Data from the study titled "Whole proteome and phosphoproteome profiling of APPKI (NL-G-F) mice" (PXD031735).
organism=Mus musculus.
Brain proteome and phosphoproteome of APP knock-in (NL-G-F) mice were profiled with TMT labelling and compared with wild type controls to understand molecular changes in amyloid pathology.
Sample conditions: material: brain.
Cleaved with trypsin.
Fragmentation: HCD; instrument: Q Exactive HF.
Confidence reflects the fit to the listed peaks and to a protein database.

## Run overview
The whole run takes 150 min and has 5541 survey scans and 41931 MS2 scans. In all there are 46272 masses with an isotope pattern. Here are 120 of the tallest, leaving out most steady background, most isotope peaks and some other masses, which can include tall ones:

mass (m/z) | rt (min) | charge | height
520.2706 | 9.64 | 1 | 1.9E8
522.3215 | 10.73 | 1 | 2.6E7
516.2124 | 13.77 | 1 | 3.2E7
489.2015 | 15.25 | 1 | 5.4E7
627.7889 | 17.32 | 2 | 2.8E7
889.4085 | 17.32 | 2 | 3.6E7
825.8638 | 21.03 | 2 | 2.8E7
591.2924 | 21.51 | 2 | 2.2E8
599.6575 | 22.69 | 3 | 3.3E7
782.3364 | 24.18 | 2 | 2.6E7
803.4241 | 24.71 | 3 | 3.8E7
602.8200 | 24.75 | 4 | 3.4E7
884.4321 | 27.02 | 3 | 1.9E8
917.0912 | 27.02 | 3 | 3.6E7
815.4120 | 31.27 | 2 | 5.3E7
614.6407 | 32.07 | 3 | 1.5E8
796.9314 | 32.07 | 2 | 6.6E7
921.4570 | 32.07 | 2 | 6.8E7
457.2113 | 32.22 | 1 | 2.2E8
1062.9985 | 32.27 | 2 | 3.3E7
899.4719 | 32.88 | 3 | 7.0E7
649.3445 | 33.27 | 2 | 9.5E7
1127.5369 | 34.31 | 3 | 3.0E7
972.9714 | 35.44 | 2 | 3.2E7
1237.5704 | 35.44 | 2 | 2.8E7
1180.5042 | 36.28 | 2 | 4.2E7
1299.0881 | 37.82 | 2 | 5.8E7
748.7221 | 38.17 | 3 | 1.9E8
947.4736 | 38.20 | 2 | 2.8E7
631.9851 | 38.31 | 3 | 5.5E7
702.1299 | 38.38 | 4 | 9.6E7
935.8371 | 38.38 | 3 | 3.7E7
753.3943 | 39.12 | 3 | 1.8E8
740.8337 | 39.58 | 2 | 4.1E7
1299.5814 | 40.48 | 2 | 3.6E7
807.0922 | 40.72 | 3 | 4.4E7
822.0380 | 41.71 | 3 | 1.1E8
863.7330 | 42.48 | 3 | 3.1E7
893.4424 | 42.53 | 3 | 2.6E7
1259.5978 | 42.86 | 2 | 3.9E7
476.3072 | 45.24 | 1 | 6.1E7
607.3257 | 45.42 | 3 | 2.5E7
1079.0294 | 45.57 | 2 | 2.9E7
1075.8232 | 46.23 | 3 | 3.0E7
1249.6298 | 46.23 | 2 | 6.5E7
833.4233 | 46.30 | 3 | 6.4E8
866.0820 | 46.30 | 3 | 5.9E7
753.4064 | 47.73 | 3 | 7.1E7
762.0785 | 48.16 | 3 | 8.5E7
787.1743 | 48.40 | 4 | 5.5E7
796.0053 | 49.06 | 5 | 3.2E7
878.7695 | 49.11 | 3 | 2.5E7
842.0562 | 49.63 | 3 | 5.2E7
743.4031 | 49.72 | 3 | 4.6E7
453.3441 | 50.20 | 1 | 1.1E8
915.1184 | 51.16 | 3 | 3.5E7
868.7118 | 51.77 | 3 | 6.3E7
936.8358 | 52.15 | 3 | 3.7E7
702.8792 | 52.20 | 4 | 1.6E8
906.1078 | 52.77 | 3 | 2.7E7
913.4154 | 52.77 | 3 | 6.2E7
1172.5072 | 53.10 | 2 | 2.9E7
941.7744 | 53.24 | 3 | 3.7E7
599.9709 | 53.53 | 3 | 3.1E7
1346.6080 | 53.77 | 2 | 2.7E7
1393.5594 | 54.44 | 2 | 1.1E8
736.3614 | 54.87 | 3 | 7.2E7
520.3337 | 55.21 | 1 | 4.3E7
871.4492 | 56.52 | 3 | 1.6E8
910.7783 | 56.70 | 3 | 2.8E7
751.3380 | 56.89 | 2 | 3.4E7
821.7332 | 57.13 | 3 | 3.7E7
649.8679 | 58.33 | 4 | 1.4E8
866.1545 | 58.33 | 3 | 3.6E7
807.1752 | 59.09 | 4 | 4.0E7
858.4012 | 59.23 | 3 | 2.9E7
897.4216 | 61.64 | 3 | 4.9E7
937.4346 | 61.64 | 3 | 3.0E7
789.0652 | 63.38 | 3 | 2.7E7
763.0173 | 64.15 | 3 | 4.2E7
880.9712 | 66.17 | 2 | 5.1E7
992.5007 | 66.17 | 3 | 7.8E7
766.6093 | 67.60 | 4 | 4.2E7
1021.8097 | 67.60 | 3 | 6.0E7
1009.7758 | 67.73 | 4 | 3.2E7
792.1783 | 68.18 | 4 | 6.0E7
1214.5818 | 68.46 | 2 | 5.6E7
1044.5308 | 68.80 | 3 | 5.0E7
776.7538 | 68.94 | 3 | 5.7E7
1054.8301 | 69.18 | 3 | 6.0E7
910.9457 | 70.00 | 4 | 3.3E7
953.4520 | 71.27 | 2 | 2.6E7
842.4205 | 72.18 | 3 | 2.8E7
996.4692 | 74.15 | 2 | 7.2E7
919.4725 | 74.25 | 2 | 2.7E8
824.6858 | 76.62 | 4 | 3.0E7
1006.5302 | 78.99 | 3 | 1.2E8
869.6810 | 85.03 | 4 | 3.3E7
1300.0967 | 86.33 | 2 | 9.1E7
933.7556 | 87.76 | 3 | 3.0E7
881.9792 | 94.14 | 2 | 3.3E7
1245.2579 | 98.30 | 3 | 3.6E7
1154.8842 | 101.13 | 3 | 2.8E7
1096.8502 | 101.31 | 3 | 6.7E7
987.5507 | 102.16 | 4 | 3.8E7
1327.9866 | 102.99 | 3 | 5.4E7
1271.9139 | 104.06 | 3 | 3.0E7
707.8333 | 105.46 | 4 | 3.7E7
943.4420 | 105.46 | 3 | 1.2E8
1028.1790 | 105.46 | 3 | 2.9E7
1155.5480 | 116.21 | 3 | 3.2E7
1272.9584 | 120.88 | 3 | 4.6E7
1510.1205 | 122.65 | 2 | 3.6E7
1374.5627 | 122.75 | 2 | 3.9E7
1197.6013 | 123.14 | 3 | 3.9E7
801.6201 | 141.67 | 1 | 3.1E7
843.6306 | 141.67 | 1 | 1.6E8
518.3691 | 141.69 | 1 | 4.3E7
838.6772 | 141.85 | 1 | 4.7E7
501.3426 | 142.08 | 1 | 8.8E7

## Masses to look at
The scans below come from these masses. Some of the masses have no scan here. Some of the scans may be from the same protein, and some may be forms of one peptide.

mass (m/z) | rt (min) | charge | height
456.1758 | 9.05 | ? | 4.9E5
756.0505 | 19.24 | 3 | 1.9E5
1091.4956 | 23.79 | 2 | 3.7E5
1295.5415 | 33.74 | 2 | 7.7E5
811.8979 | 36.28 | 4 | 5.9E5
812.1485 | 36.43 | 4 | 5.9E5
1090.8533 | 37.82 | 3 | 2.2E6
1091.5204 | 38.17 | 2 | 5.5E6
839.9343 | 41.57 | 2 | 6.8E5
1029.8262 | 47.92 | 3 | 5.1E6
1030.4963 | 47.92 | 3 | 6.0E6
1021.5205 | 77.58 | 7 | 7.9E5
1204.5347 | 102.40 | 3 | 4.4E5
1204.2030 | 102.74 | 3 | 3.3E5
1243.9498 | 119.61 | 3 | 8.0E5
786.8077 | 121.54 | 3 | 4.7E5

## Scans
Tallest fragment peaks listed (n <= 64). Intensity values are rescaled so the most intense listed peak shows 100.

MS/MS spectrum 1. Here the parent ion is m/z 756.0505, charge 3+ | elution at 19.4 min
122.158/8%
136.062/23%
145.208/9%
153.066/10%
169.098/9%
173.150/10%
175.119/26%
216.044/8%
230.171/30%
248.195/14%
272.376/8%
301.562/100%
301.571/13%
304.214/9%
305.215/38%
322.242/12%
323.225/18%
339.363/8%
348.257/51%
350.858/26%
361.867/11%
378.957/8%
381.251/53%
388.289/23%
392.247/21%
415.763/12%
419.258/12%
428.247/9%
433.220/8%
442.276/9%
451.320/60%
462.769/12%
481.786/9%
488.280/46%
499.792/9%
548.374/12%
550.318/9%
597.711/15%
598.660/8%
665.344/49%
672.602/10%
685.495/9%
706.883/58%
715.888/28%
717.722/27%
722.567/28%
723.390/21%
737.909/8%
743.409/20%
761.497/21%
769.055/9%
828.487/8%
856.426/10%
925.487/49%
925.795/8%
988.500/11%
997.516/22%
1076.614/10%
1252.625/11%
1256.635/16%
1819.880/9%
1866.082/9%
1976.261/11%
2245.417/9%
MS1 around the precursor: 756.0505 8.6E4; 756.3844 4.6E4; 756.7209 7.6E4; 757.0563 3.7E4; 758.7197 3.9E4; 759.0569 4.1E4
Possible sequences:
1) (+304.21)-STGDSQNLGSSS(+79.97)PGRK(+304.21)	0.85
2) another sequence or form	0.15
From: Growth arrest-specific protein 7 (Gas7, Q60780)
Fragment ions: 304.214 (y2(2+)), 305.215 (whole tag), 381.251 (y4(2+)), 392.247 (b1), 415.763 (y5-98(2+)), 451.320 (y1), 550.318 (b3), 665.344 (b4), 723.390 (parent-98(3+)), 761.497 (y4), 997.516 (y6-18)

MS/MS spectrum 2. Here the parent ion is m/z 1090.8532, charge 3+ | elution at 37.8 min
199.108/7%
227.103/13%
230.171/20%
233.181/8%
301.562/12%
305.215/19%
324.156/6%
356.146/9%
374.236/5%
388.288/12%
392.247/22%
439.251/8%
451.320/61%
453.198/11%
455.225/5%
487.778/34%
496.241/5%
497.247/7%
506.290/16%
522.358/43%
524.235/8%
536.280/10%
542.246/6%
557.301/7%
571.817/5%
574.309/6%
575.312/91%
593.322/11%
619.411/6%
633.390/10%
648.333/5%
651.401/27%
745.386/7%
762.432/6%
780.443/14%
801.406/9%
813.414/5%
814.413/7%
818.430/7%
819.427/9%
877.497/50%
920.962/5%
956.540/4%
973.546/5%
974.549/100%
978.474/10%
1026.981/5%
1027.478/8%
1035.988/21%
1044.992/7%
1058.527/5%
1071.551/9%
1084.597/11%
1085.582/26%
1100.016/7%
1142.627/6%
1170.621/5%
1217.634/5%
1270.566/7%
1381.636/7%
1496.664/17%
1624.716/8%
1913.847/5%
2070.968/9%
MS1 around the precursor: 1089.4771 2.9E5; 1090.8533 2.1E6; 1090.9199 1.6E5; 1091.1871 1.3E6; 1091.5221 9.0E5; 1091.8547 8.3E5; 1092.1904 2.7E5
Possible sequences:
1) (+304.21)-SNS(+79.97)PENRVPTQQSEDDQPPEEAK(+304.21)	0.98
From: 480-kDa ankyrinG (Ank3, W6PPR4)
Fragment ions: 199.108 (internal PT), 227.103 (internal PE), 305.215 (whole tag), 324.156 (internal PPE), 356.146 (internal PEE), 392.247 (b1), 439.251 (y5(2+)), 451.320 (y1), 453.198 (internal PPEE), 455.225 (internal PTQQ), 487.778 (y6(2+)), 497.247 (internal PENR), 506.290 (b2), 522.358 (y2), 524.235 (internal PPEEA), 536.280 (b7-98(2+)), 575.312 (b3-98), 633.390 (y3-18), 651.401 (y3), 762.432 (y4-18), 780.443 (y4), 801.406 (b5-98), 877.497 (y5), 920.962 (b14-98(2+)), 956.540 (y6-18), 974.549 (y6), 978.474 (b15-98(2+)), 1035.988 (b16-98(2+)), 1071.551 (b7-98), 1084.597 (y7-18), 1085.582 (y7-17), 1100.016 (b17-98(2+)), 1170.621 (b8-98), 1217.634 (y8), 2070.968 (b16-98)

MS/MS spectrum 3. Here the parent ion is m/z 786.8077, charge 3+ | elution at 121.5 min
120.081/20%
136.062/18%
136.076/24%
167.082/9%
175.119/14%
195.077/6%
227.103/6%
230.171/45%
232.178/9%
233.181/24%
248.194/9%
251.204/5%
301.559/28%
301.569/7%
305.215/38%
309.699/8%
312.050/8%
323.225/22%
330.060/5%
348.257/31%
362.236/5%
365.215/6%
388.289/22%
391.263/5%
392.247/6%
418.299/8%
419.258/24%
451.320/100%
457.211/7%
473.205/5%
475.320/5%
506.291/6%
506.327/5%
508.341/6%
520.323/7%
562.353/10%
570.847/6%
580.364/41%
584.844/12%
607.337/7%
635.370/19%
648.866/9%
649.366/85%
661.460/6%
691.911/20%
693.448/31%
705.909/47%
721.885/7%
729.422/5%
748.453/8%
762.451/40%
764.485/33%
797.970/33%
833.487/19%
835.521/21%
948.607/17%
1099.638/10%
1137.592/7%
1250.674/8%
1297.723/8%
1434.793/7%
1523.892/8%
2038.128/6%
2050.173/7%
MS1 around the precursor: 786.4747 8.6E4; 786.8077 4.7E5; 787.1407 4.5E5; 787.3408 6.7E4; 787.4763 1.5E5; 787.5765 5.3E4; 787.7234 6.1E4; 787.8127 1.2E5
Possible sequences:
1) (+304.21)-NSTK(+304.21)EEILAALEK(+304.21)	0.99
From: Prosaposin (Psap, Q61207)
Fragment ions: 305.215 (whole tag), 391.263 (a1), 419.258 (b1), 451.320 (y1), 506.291 (b2), 520.323 (b4(2+)), 562.353 (y2-18), 580.364 (y2), 584.844 (b5(2+)), 607.337 (b3), 649.366 (b6(2+)), 693.448 (y3), 705.909 (b7(2+)), 762.451 (b8(2+)), 764.485 (y4), 797.970 (b9(2+)), 833.487 (b10(2+)), 835.521 (y5), 948.607 (y6), 1297.723 (b6), 1523.892 (b8)

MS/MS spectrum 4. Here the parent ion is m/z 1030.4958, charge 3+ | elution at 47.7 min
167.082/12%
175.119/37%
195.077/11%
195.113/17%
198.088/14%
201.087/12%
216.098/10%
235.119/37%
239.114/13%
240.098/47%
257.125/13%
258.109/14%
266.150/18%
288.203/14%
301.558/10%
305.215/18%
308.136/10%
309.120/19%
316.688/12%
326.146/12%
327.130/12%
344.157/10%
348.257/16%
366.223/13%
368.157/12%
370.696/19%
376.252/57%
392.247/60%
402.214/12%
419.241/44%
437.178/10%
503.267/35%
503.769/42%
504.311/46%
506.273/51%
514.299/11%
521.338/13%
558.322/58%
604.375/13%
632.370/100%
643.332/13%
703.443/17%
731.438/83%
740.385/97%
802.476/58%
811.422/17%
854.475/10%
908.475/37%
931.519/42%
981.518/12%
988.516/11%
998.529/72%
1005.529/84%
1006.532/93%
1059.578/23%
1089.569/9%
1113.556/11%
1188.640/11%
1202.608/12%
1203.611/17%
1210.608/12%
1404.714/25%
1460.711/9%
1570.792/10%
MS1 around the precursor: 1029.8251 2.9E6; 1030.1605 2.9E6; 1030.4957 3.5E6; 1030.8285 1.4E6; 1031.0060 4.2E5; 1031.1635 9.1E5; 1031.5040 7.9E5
Possible sequences:
1) (+304.21)-AQQVAEQQSQQEQGGT(+79.97)PPAPHSPFR at M+2	0.80
2) (+304.21)-AQQVAEQQS(+79.97)QQEQGGTPPAPHSPFR at M+2	0.15
The fragments leave the site open.
From: Rho GTPase-activating protein 33 (Arhgap33, Q80YF9)
Fragment ions (first sequence): 175.119 (y1), 195.113 (internal PP), 198.088 (internal QS-18), 201.087 (internal AE), 216.098 (internal QS), 235.119 (internal PH), 240.098 (internal EQ-18), 257.125 (internal QQ), 258.109 (internal EQ), 266.150 (internal PPA), 305.215 (whole tag), 326.146 (internal QQS-18), 344.157 (internal QQS), 348.257 (a1), 370.696 (y6(2+)), 376.252 (b1), 402.214 (y3-17), 419.241 (y3), 503.267 (y9(2+)), 503.769 (y9(2+) 13C), 504.311 (b2), 506.273 (y4), 604.375 (a3), 632.370 (b3), 643.332 (y5), 703.443 (a4), 731.438 (b4), 740.385 (y6), 802.476 (b5), 811.422 (y7), 908.475 (y8), 931.519 (b6), 1005.529 (y9), 1006.532 (y9 13C), 1059.578 (b7), 1202.608 (y12-98), 1203.611 (y12-98 13C)

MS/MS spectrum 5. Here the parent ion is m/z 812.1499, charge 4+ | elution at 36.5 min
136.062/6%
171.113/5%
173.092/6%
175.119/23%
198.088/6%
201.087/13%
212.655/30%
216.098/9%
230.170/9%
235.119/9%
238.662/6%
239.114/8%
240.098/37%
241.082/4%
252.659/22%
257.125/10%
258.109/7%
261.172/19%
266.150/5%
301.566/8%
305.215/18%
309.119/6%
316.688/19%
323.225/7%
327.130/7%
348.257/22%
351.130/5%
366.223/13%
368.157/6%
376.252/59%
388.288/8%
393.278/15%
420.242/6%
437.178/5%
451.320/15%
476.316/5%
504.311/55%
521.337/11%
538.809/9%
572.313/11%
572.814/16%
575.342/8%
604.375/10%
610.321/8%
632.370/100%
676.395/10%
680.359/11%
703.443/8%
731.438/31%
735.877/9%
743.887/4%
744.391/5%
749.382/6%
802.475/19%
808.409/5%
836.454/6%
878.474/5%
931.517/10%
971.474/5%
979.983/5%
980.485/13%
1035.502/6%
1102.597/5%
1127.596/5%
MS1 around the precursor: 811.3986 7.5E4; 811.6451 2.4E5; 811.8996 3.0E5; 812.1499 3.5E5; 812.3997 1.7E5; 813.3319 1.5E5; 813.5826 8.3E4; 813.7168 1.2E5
Possible sequences:
1) (+304.21)-AQQVAEQQSQQEQGGTPPAPHS(+79.97)PFRR at M+2	0.95
From: Rho GTPase-activating protein 33 (Arhgap33, Q80YF9)
Fragment ions: 171.113 (internal VA), 173.092 (internal AE-28), 175.119 (y1), 198.088 (internal QS-18), 201.087 (internal AE), 216.098 (internal QS), 235.119 (internal PH), 240.098 (internal EQ-18), 257.125 (internal QQ), 258.109 (internal EQ), 266.150 (internal PPA), 305.215 (whole tag), 348.257 (a1), 376.252 (b1), 476.316 (a2), 504.311 (b2), 572.313 (y10-98(2+)), 572.814 (y10-98(2+) 13C), 575.342 (y4), 604.375 (a3), 632.370 (b3), 703.443 (a4), 731.438 (b4), 743.887 (y14-98(2+)), 744.391 (y14-98(2+) 13C), 802.475 (b5), 808.409 (y15-98(2+)), 878.474 (y7-98), 931.517 (b6), 979.983 (y18-98(2+)), 980.485 (y18-98(2+) 13C)

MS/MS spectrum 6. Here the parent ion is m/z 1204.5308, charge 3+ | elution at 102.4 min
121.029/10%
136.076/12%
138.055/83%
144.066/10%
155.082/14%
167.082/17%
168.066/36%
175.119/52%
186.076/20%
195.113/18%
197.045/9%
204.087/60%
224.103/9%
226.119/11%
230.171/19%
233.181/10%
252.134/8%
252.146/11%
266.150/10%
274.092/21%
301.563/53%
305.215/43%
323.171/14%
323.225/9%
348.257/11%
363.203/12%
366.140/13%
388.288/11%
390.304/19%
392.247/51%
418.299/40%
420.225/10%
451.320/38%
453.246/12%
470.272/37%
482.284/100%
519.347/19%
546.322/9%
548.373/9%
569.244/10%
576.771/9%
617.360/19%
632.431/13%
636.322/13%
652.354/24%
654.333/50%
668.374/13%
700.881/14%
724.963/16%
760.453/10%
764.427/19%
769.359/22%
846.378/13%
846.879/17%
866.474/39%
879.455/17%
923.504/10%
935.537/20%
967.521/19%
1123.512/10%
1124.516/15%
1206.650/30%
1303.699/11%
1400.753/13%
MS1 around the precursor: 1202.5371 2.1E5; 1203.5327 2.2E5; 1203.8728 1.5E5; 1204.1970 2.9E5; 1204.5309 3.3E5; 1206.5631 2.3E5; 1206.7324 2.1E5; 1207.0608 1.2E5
Possible sequences:
1) (+304.21)-LTLTSDES(+79.97)TLIEDGNGRSDGS(+79.97)LDDGDGIHR at M+2	0.30
2) (+304.21)-LTLTSDES(+79.97)T(+79.97)LIEDGN(+0.98)GRSDGSLDDGDGIHR at M+1	0.25
3) (+304.21)-LTLTSDEST(+79.97)LIEDGNGRSDGS(+79.97)LDDGDGIHR at M+2	0.05
4) (+304.21)-LTLTSDES(+79.97)TLIEDGNGRS(+79.97)DGSLDDGDGIHR at M+2	0.05
5) another sequence or form	0.35
From: Serine incorporator 1 (Serinc1, Q9QZI8), if the peptide is right
Fragment ions (first sequence): 175.119 (y1), 305.215 (whole tag), 390.304 (a1), 418.299 (b1), 482.284 (y4), 519.347 (b2), 632.431 (b3), 636.322 (y6-18), 654.333 (y6), 769.359 (y7), 935.537 (b6), 1123.512 (y11-98), 1124.516 (y11-98 13C)

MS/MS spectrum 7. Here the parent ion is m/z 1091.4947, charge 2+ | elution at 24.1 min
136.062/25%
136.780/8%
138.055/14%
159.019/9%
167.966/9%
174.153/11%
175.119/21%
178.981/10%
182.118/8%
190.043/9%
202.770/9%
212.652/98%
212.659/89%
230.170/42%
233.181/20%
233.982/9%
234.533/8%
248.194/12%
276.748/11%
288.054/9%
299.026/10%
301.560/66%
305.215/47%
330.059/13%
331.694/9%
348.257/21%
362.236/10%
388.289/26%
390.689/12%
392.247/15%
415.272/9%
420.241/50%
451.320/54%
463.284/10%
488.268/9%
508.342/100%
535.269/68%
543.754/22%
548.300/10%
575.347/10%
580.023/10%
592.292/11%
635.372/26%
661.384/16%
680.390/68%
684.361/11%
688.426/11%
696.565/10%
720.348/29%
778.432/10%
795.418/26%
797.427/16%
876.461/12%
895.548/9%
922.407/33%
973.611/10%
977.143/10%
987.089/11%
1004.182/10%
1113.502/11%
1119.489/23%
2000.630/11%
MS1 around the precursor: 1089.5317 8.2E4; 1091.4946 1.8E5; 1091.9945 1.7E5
Possible sequences:
1) (+304.21)-DDGQSDS(+79.97)QAVDGDGK(+304.21)	0.95
From: Chromogranin-A (Chga, P26339)
Fragment ions: 305.215 (whole tag), 392.247 (a1), 420.241 (b1), 451.320 (y1), 508.342 (y2), 535.269 (b2), 592.292 (b3), 680.390 (y4), 720.348 (b4), 795.418 (y5), 922.407 (b6), 1119.489 (b8-98)

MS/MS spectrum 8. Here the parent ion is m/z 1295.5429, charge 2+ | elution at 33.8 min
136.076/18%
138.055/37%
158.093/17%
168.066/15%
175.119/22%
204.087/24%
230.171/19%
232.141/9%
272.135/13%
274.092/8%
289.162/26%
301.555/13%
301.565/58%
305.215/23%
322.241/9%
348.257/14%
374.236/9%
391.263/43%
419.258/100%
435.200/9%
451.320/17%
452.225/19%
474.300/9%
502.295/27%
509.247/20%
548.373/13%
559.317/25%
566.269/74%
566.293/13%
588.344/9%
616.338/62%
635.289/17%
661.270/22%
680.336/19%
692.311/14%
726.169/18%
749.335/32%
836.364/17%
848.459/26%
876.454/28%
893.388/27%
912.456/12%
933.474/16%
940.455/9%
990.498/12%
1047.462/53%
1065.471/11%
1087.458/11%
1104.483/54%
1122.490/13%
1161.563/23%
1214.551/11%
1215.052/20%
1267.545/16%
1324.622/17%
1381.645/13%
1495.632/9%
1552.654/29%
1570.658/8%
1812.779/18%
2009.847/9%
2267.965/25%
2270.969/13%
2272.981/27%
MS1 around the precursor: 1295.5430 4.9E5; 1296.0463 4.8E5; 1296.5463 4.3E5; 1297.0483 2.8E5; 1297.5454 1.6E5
Possible sequences:
1) (+304.21)-NM(+15.99)GGPYGGGNYGPGGSGGS(+79.97)GGYGGR	0.99
From: Heterogeneous nuclear ribonucleoproteins A2/B1 (Hnrnpa2b1, O88569)
Fragment ions: 136.076 (Imm-Y), 158.093 (y1-17), 175.119 (y1), 232.141 (y2), 272.135 (y3-17), 289.162 (y3), 305.215 (whole tag), 391.263 (a1), 419.258 (b1), 435.200 (y4-17), 452.225 (y4), 502.295 (b2-64), 509.247 (y5), 559.317 (b3-64), 566.269 (y6), 566.293 (b2), 616.338 (b4-64), 635.289 (y7-98), 680.336 (b4), 692.311 (y8-98), 749.335 (y9-98), 836.364 (y10-98), 876.454 (b6-64), 893.388 (y11-98), 912.456 (a6), 933.474 (b7-64), 940.455 (b6), 990.498 (b8-64), 1047.462 (y13-98), 1104.483 (y14-98), 1161.563 (b10-64), 1267.545 (y15-98), 1324.622 (b11-64), 1381.645 (b12-64), 1495.632 (y18-98), 1552.654 (y19-98), 1812.779 (y21-98)

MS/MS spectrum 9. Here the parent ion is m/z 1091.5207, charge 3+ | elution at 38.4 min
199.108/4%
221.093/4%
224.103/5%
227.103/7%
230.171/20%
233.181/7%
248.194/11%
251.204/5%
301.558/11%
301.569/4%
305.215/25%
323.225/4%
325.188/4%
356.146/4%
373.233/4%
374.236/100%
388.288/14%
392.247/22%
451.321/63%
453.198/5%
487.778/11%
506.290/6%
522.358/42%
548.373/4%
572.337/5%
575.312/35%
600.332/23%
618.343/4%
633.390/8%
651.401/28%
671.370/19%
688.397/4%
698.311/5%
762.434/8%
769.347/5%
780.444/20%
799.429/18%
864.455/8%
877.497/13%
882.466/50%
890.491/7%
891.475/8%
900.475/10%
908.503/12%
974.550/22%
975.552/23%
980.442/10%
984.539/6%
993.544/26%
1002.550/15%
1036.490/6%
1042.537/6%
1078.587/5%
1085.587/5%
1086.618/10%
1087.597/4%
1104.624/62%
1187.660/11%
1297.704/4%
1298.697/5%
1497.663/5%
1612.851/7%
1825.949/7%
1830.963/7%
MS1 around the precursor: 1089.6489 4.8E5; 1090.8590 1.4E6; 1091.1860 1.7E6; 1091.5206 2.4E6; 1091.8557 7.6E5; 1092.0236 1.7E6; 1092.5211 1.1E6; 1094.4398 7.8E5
Possible sequences:
1) (+304.21)-SNS(+79.97)PENRVPTQQSEDDQPPEEAK(+304.21) at M+2	0.85
2) another sequence or form	0.15
From: 480-kDa ankyrinG (Ank3, W6PPR4)
Fragment ions: 305.215 (whole tag), 356.146 (internal PEE), 392.247 (b1), 451.321 (y1), 453.198 (internal PPEE), 487.778 (y6(2+)), 506.290 (b2), 522.358 (y2), 575.312 (b3-98), 633.390 (y3-18), 651.401 (y3), 762.434 (y4-18), 780.444 (y4), 877.497 (y5), 974.550 (y6), 975.552 (y6 13C), 1085.587 (y7-17)

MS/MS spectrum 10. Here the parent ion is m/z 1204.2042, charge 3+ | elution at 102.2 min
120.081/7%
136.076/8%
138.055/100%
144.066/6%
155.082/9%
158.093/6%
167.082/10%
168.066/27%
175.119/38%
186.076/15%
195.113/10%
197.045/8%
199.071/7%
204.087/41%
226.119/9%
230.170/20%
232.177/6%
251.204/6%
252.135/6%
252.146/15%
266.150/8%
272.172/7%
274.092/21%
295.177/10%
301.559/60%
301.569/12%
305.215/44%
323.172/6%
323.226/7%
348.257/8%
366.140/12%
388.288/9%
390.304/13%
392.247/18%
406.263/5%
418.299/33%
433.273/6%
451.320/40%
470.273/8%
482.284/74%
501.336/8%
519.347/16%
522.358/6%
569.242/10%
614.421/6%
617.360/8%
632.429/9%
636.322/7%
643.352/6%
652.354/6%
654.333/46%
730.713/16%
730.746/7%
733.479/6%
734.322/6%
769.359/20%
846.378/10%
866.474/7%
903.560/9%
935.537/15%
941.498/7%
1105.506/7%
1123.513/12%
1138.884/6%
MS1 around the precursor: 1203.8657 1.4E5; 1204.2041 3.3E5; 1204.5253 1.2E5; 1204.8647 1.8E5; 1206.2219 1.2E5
Possible sequences:
1) (+304.21)-LTLTSDES(+79.97)TLIEDGNGRSDGS(+79.97)LDDGDGIHR at M+1	0.55
2) (+304.21)-LTLTSDEST(+79.97)LIEDGNGRSDGS(+79.97)LDDGDGIHR at M+1	0.15
3) (+304.21)-LTLTSDESTLIEDGNGRS(+79.97)DGS(+79.97)LDDGDGIHR at M+1	0.10
4) another sequence or form	0.20
The fragments leave the site open.
From: Serine incorporator 1 (Serinc1, Q9QZI8), if the peptide is right
Fragment ions (first sequence): 158.093 (y1-17), 175.119 (y1), 305.215 (whole tag), 390.304 (a1), 418.299 (b1), 482.284 (y4), 501.336 (b2-18), 519.347 (b2), 614.421 (b3-18), 632.429 (b3), 636.322 (y6-18), 654.333 (y6), 733.479 (b4), 769.359 (y7), 935.537 (b6), 1123.513 (y11-98)

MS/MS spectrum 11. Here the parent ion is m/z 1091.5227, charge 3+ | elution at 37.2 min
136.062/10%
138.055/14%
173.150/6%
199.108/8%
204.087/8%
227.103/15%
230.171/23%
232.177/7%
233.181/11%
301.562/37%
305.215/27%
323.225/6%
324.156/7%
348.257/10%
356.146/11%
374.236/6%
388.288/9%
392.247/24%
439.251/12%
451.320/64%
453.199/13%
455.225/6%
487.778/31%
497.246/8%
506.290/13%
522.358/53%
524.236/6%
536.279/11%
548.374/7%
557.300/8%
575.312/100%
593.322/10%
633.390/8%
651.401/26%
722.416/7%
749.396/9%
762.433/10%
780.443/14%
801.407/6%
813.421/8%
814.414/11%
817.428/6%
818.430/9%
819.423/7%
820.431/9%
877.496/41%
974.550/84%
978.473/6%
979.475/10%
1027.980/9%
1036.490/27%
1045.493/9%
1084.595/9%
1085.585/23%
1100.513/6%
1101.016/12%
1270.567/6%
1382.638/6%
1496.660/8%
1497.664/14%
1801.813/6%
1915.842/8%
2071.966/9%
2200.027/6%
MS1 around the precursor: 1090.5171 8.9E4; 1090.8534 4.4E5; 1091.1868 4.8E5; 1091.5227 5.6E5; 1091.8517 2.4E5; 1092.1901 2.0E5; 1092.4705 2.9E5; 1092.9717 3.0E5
Possible sequences:
1) (+304.21)-SNS(+79.97)PENRVPTQQSEDDQPPEEAK(+304.21) at M+2	0.60
2) (+304.21)-SNSPENRVPTQQS(+79.97)EDDQPPEEAK(+304.21) at M+2	0.10
3) (+304.21)-SNSPEN(+0.98)RVPT(+79.97)QQSEDDQPPEEAK(+304.21) at M+1	0.10
4) (+304.21)-SNSPENRVPT(+79.97)Q(+0.98)QSEDDQPPEEAK(+304.21) at M+1	0.05
From: 480-kDa ankyrinG (Ank3, W6PPR4)
Fragment ions (first sequence): 199.108 (internal PT), 227.103 (internal PE), 305.215 (whole tag), 324.156 (internal PPE), 356.146 (internal PEE), 392.247 (b1), 439.251 (y5(2+)), 451.320 (y1), 453.199 (internal PPEE), 455.225 (internal PTQQ), 487.778 (y6(2+)), 497.246 (internal PENR), 506.290 (b2), 522.358 (y2), 524.236 (internal PPEEA), 536.279 (b7-98(2+)), 575.312 (b3-98), 633.390 (y3-18), 651.401 (y3), 762.433 (y4-18), 780.443 (y4), 801.407 (b5-98), 877.496 (y5), 974.550 (y6), 978.473 (b15-98(2+)), 1084.595 (y7-18), 1085.585 (y7-17)

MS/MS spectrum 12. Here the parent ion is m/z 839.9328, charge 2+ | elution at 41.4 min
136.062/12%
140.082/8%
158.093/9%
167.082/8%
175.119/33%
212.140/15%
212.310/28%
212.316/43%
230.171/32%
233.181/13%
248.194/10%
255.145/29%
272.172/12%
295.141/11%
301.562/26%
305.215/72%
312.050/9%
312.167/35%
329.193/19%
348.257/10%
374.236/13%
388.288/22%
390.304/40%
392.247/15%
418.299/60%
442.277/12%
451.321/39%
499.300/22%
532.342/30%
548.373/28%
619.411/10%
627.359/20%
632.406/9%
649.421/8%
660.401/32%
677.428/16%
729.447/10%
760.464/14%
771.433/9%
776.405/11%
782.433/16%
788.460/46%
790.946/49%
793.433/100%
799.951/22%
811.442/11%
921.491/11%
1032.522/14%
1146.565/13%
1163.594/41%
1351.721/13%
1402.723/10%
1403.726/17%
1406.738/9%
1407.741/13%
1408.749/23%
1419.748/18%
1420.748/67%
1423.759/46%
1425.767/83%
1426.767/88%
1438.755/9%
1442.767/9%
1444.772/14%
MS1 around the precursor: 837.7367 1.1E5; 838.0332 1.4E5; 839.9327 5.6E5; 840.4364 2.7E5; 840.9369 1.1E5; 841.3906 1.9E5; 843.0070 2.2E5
Possible sequences:
1) (+304.21)-LNQQPS(+79.97)QGLGPR	0.99
From: Guanine nucleotide-binding protein-like 1 (Gnl1, P36916)
Fragment ions: 158.093 (y1-17), 175.119 (y1), 255.145 (y2-17), 272.172 (y2), 305.215 (whole tag), 312.167 (y3-17), 329.193 (y3), 390.304 (a1), 418.299 (b1), 442.277 (y4), 499.300 (y5), 532.342 (b2), 627.359 (y6), 632.406 (a3), 660.401 (b3), 760.464 (a4), 771.433 (b4-17), 788.460 (b4), 790.946 (parent-98(2+)), 793.433 (y8-98), 921.491 (y9-98), 1163.594 (y11-98)

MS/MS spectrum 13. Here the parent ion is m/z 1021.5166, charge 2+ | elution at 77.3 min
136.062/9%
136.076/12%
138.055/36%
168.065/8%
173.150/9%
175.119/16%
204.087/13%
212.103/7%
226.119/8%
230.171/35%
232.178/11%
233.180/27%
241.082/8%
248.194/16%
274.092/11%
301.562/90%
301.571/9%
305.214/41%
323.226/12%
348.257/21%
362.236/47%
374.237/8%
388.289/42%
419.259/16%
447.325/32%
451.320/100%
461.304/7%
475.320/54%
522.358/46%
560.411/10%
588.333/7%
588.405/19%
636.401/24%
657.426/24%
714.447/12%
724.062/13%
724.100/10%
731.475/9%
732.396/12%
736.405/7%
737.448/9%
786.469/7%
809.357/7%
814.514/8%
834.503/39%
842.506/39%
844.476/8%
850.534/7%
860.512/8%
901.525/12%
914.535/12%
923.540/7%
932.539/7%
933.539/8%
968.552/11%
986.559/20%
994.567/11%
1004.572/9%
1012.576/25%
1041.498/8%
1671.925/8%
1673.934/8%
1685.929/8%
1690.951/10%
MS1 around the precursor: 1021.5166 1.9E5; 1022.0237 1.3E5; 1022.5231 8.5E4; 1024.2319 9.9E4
Possible sequences:
1) (+304.21)-GLLS(+79.97)GQTS(+79.97)PTNAK(+304.21)	0.90
2) (+304.21)-GLLS(+79.97)GQT(+79.97)SPTNAK(+304.21)	0.05
The fragments leave the site open.
From: BLOC-1-related complex subunit 5 (Borcs5, Q9D920)
Fragment ions (first sequence): 305.214 (whole tag), 362.236 (b1), 447.325 (a2), 451.320 (y1), 475.320 (b2), 522.358 (y2), 560.411 (a3), 588.405 (b3), 636.401 (y3), 657.426 (b4-98), 714.447 (b5-98), 737.448 (y4), 834.503 (y5), 842.506 (b6-98), 1004.572 (y7-98)

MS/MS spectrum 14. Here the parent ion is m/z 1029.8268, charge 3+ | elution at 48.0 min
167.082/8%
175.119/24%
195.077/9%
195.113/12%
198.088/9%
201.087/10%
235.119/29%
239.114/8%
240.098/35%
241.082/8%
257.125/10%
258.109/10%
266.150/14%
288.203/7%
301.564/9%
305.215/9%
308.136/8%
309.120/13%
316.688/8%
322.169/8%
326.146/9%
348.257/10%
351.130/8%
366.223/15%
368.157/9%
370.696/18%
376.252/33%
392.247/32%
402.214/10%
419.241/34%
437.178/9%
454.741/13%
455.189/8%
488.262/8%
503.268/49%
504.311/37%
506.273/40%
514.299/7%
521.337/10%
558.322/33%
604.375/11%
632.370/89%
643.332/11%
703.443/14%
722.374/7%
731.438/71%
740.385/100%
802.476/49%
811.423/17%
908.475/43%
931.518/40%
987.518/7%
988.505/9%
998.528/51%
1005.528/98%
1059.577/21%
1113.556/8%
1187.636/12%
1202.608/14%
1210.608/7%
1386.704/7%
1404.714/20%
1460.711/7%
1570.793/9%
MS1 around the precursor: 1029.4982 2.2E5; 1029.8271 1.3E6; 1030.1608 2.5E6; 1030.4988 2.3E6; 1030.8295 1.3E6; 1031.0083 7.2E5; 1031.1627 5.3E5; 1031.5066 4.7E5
Possible sequences:
1) (+304.21)-AQQVAEQQSQQEQGGT(+79.97)PPAPHSPFR	0.98
From: Rho GTPase-activating protein 33 (Arhgap33, Q80YF9)
Fragment ions: 175.119 (y1), 195.113 (internal PP), 201.087 (internal AE), 235.119 (internal PH), 240.098 (internal EQ-18), 257.125 (internal QQ), 258.109 (internal EQ), 266.150 (internal PPA), 305.215 (whole tag), 322.169 (y5(2+)), 348.257 (a1), 370.696 (y6(2+)), 376.252 (b1), 402.214 (y3-17), 419.241 (y3), 454.741 (y8(2+)), 488.262 (y4-18), 503.268 (y9(2+)), 504.311 (b2), 506.273 (y4), 604.375 (a3), 632.370 (b3), 643.332 (y5), 703.443 (a4), 722.374 (y6-18), 731.438 (b4), 740.385 (y6), 802.476 (b5), 811.423 (y7), 908.475 (y8), 931.518 (b6), 987.518 (y9-18), 988.505 (y9-17), 1005.528 (y9), 1059.577 (b7), 1187.636 (b8), 1202.608 (y12-98)

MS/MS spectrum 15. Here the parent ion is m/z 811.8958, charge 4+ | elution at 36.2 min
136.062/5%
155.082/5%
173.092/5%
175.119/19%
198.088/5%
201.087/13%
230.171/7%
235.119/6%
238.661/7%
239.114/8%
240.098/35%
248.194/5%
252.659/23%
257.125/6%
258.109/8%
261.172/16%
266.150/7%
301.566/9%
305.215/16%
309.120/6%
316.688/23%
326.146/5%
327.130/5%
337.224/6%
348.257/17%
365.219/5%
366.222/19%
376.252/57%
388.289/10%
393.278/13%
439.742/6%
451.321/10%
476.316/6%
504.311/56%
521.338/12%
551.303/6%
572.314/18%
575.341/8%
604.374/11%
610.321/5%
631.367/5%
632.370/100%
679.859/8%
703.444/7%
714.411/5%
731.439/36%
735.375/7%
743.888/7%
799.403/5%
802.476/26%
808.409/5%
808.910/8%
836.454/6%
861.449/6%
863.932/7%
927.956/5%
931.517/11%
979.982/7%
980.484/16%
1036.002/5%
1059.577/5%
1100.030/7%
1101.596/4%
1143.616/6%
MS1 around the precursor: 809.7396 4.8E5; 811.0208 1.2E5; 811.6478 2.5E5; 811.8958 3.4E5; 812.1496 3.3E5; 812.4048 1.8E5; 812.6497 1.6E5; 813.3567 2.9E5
Possible sequences:
1) (+304.21)-AQQVAEQQSQQEQGGTPPAPHS(+79.97)PFRR at M+1	0.98
From: Rho GTPase-activating protein 33 (Arhgap33, Q80YF9)
Fragment ions: 173.092 (internal AE-28), 175.119 (y1), 201.087 (internal AE), 235.119 (internal PH), 240.098 (internal EQ-18), 257.125 (internal QQ), 258.109 (internal EQ), 266.150 (internal PPA), 305.215 (whole tag), 348.257 (a1), 376.252 (b1), 439.742 (y7-98(2+)), 476.316 (a2), 504.311 (b2), 572.314 (y10-98(2+)), 575.341 (y4), 604.374 (a3), 632.370 (b3), 679.859 (y13-98(2+)), 703.444 (a4), 714.411 (b4-17), 731.439 (b4), 743.888 (y14-98(2+)), 802.476 (b5), 808.409 (y15-98(2+)), 808.910 (y15-98(2+) 13C), 931.517 (b6), 979.982 (y18-98(2+)), 980.484 (y18-98(2+) 13C), 1059.577 (b7), 1143.616 (y10-98)

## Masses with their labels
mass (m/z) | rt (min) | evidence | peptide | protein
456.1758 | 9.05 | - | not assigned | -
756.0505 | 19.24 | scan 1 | (+304.21)-STGDSQNLGSSS(+79.97)PGRK(+304.21) | Gas7
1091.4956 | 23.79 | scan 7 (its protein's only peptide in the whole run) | (+304.21)-DDGQSDS(+79.97)QAVDGDGK(+304.21) | Chga (rests on one peptide)
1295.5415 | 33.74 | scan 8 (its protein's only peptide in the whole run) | (+304.21)-NM(+15.99)GGPYGGGNYGPGGSGGS(+79.97)GGYGGR | Hnrnpa2b1 (rests on one peptide)
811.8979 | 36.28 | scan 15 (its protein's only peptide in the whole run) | (+304.21)-AQQVAEQQSQQEQGGTPPAPHS(+79.97)PFRR at M+1 | Arhgap33 (rests on one peptide)
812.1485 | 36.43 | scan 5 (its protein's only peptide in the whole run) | (+304.21)-AQQVAEQQSQQEQGGTPPAPHS(+79.97)PFRR at M+2 | Arhgap33 (rests on one peptide)
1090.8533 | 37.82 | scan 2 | (+304.21)-SNS(+79.97)PENRVPTQQSEDDQPPEEAK(+304.21) | Ank3
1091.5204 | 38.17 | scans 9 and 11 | (+304.21)-SNS(+79.97)PENRVPTQQSEDDQPPEEAK(+304.21) at M+2 | Ank3
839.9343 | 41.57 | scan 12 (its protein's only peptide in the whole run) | (+304.21)-LNQQPS(+79.97)QGLGPR | Gnl1 (rests on one peptide)
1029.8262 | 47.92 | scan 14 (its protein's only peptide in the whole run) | (+304.21)-AQQVAEQQSQQEQGGT(+79.97)PPAPHSPFR | Arhgap33 (rests on one peptide)
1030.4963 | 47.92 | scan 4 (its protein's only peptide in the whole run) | (+304.21)-AQQVAEQQSQQEQGGT(+79.97)PPAPHSPFR at M+2 (site uncertain) | Arhgap33 (rests on one peptide)
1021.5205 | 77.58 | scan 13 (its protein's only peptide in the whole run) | (+304.21)-GLLS(+79.97)GQTS(+79.97)PTNAK(+304.21) (site uncertain) | Borcs5 (rests on one peptide)
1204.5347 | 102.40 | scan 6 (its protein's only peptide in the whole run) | (+304.21)-LTLTSDES(+79.97)TLIEDGNGRSDGS(+79.97)LDDGDGIHR at M+2 (only a guess) | Serinc1, if the peptide is right (rests on one peptide)
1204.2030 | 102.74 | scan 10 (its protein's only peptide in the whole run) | (+304.21)-LTLTSDES(+79.97)TLIEDGNGRSDGS(+79.97)LDDGDGIHR at M+1 (uncertain) | Serinc1, if the peptide is right (rests on one peptide)
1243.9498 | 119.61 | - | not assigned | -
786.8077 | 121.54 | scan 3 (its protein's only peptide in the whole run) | (+304.21)-NSTK(+304.21)EEILAALEK(+304.21) | Psap (rests on one peptide)

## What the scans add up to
- Scans 4, 5, 14 and 15: 2 peptides of Rho GTPase-activating protein 33 (Arhgap33, Q80YF9). These scans cover residues 928-953 of its 1305 residues.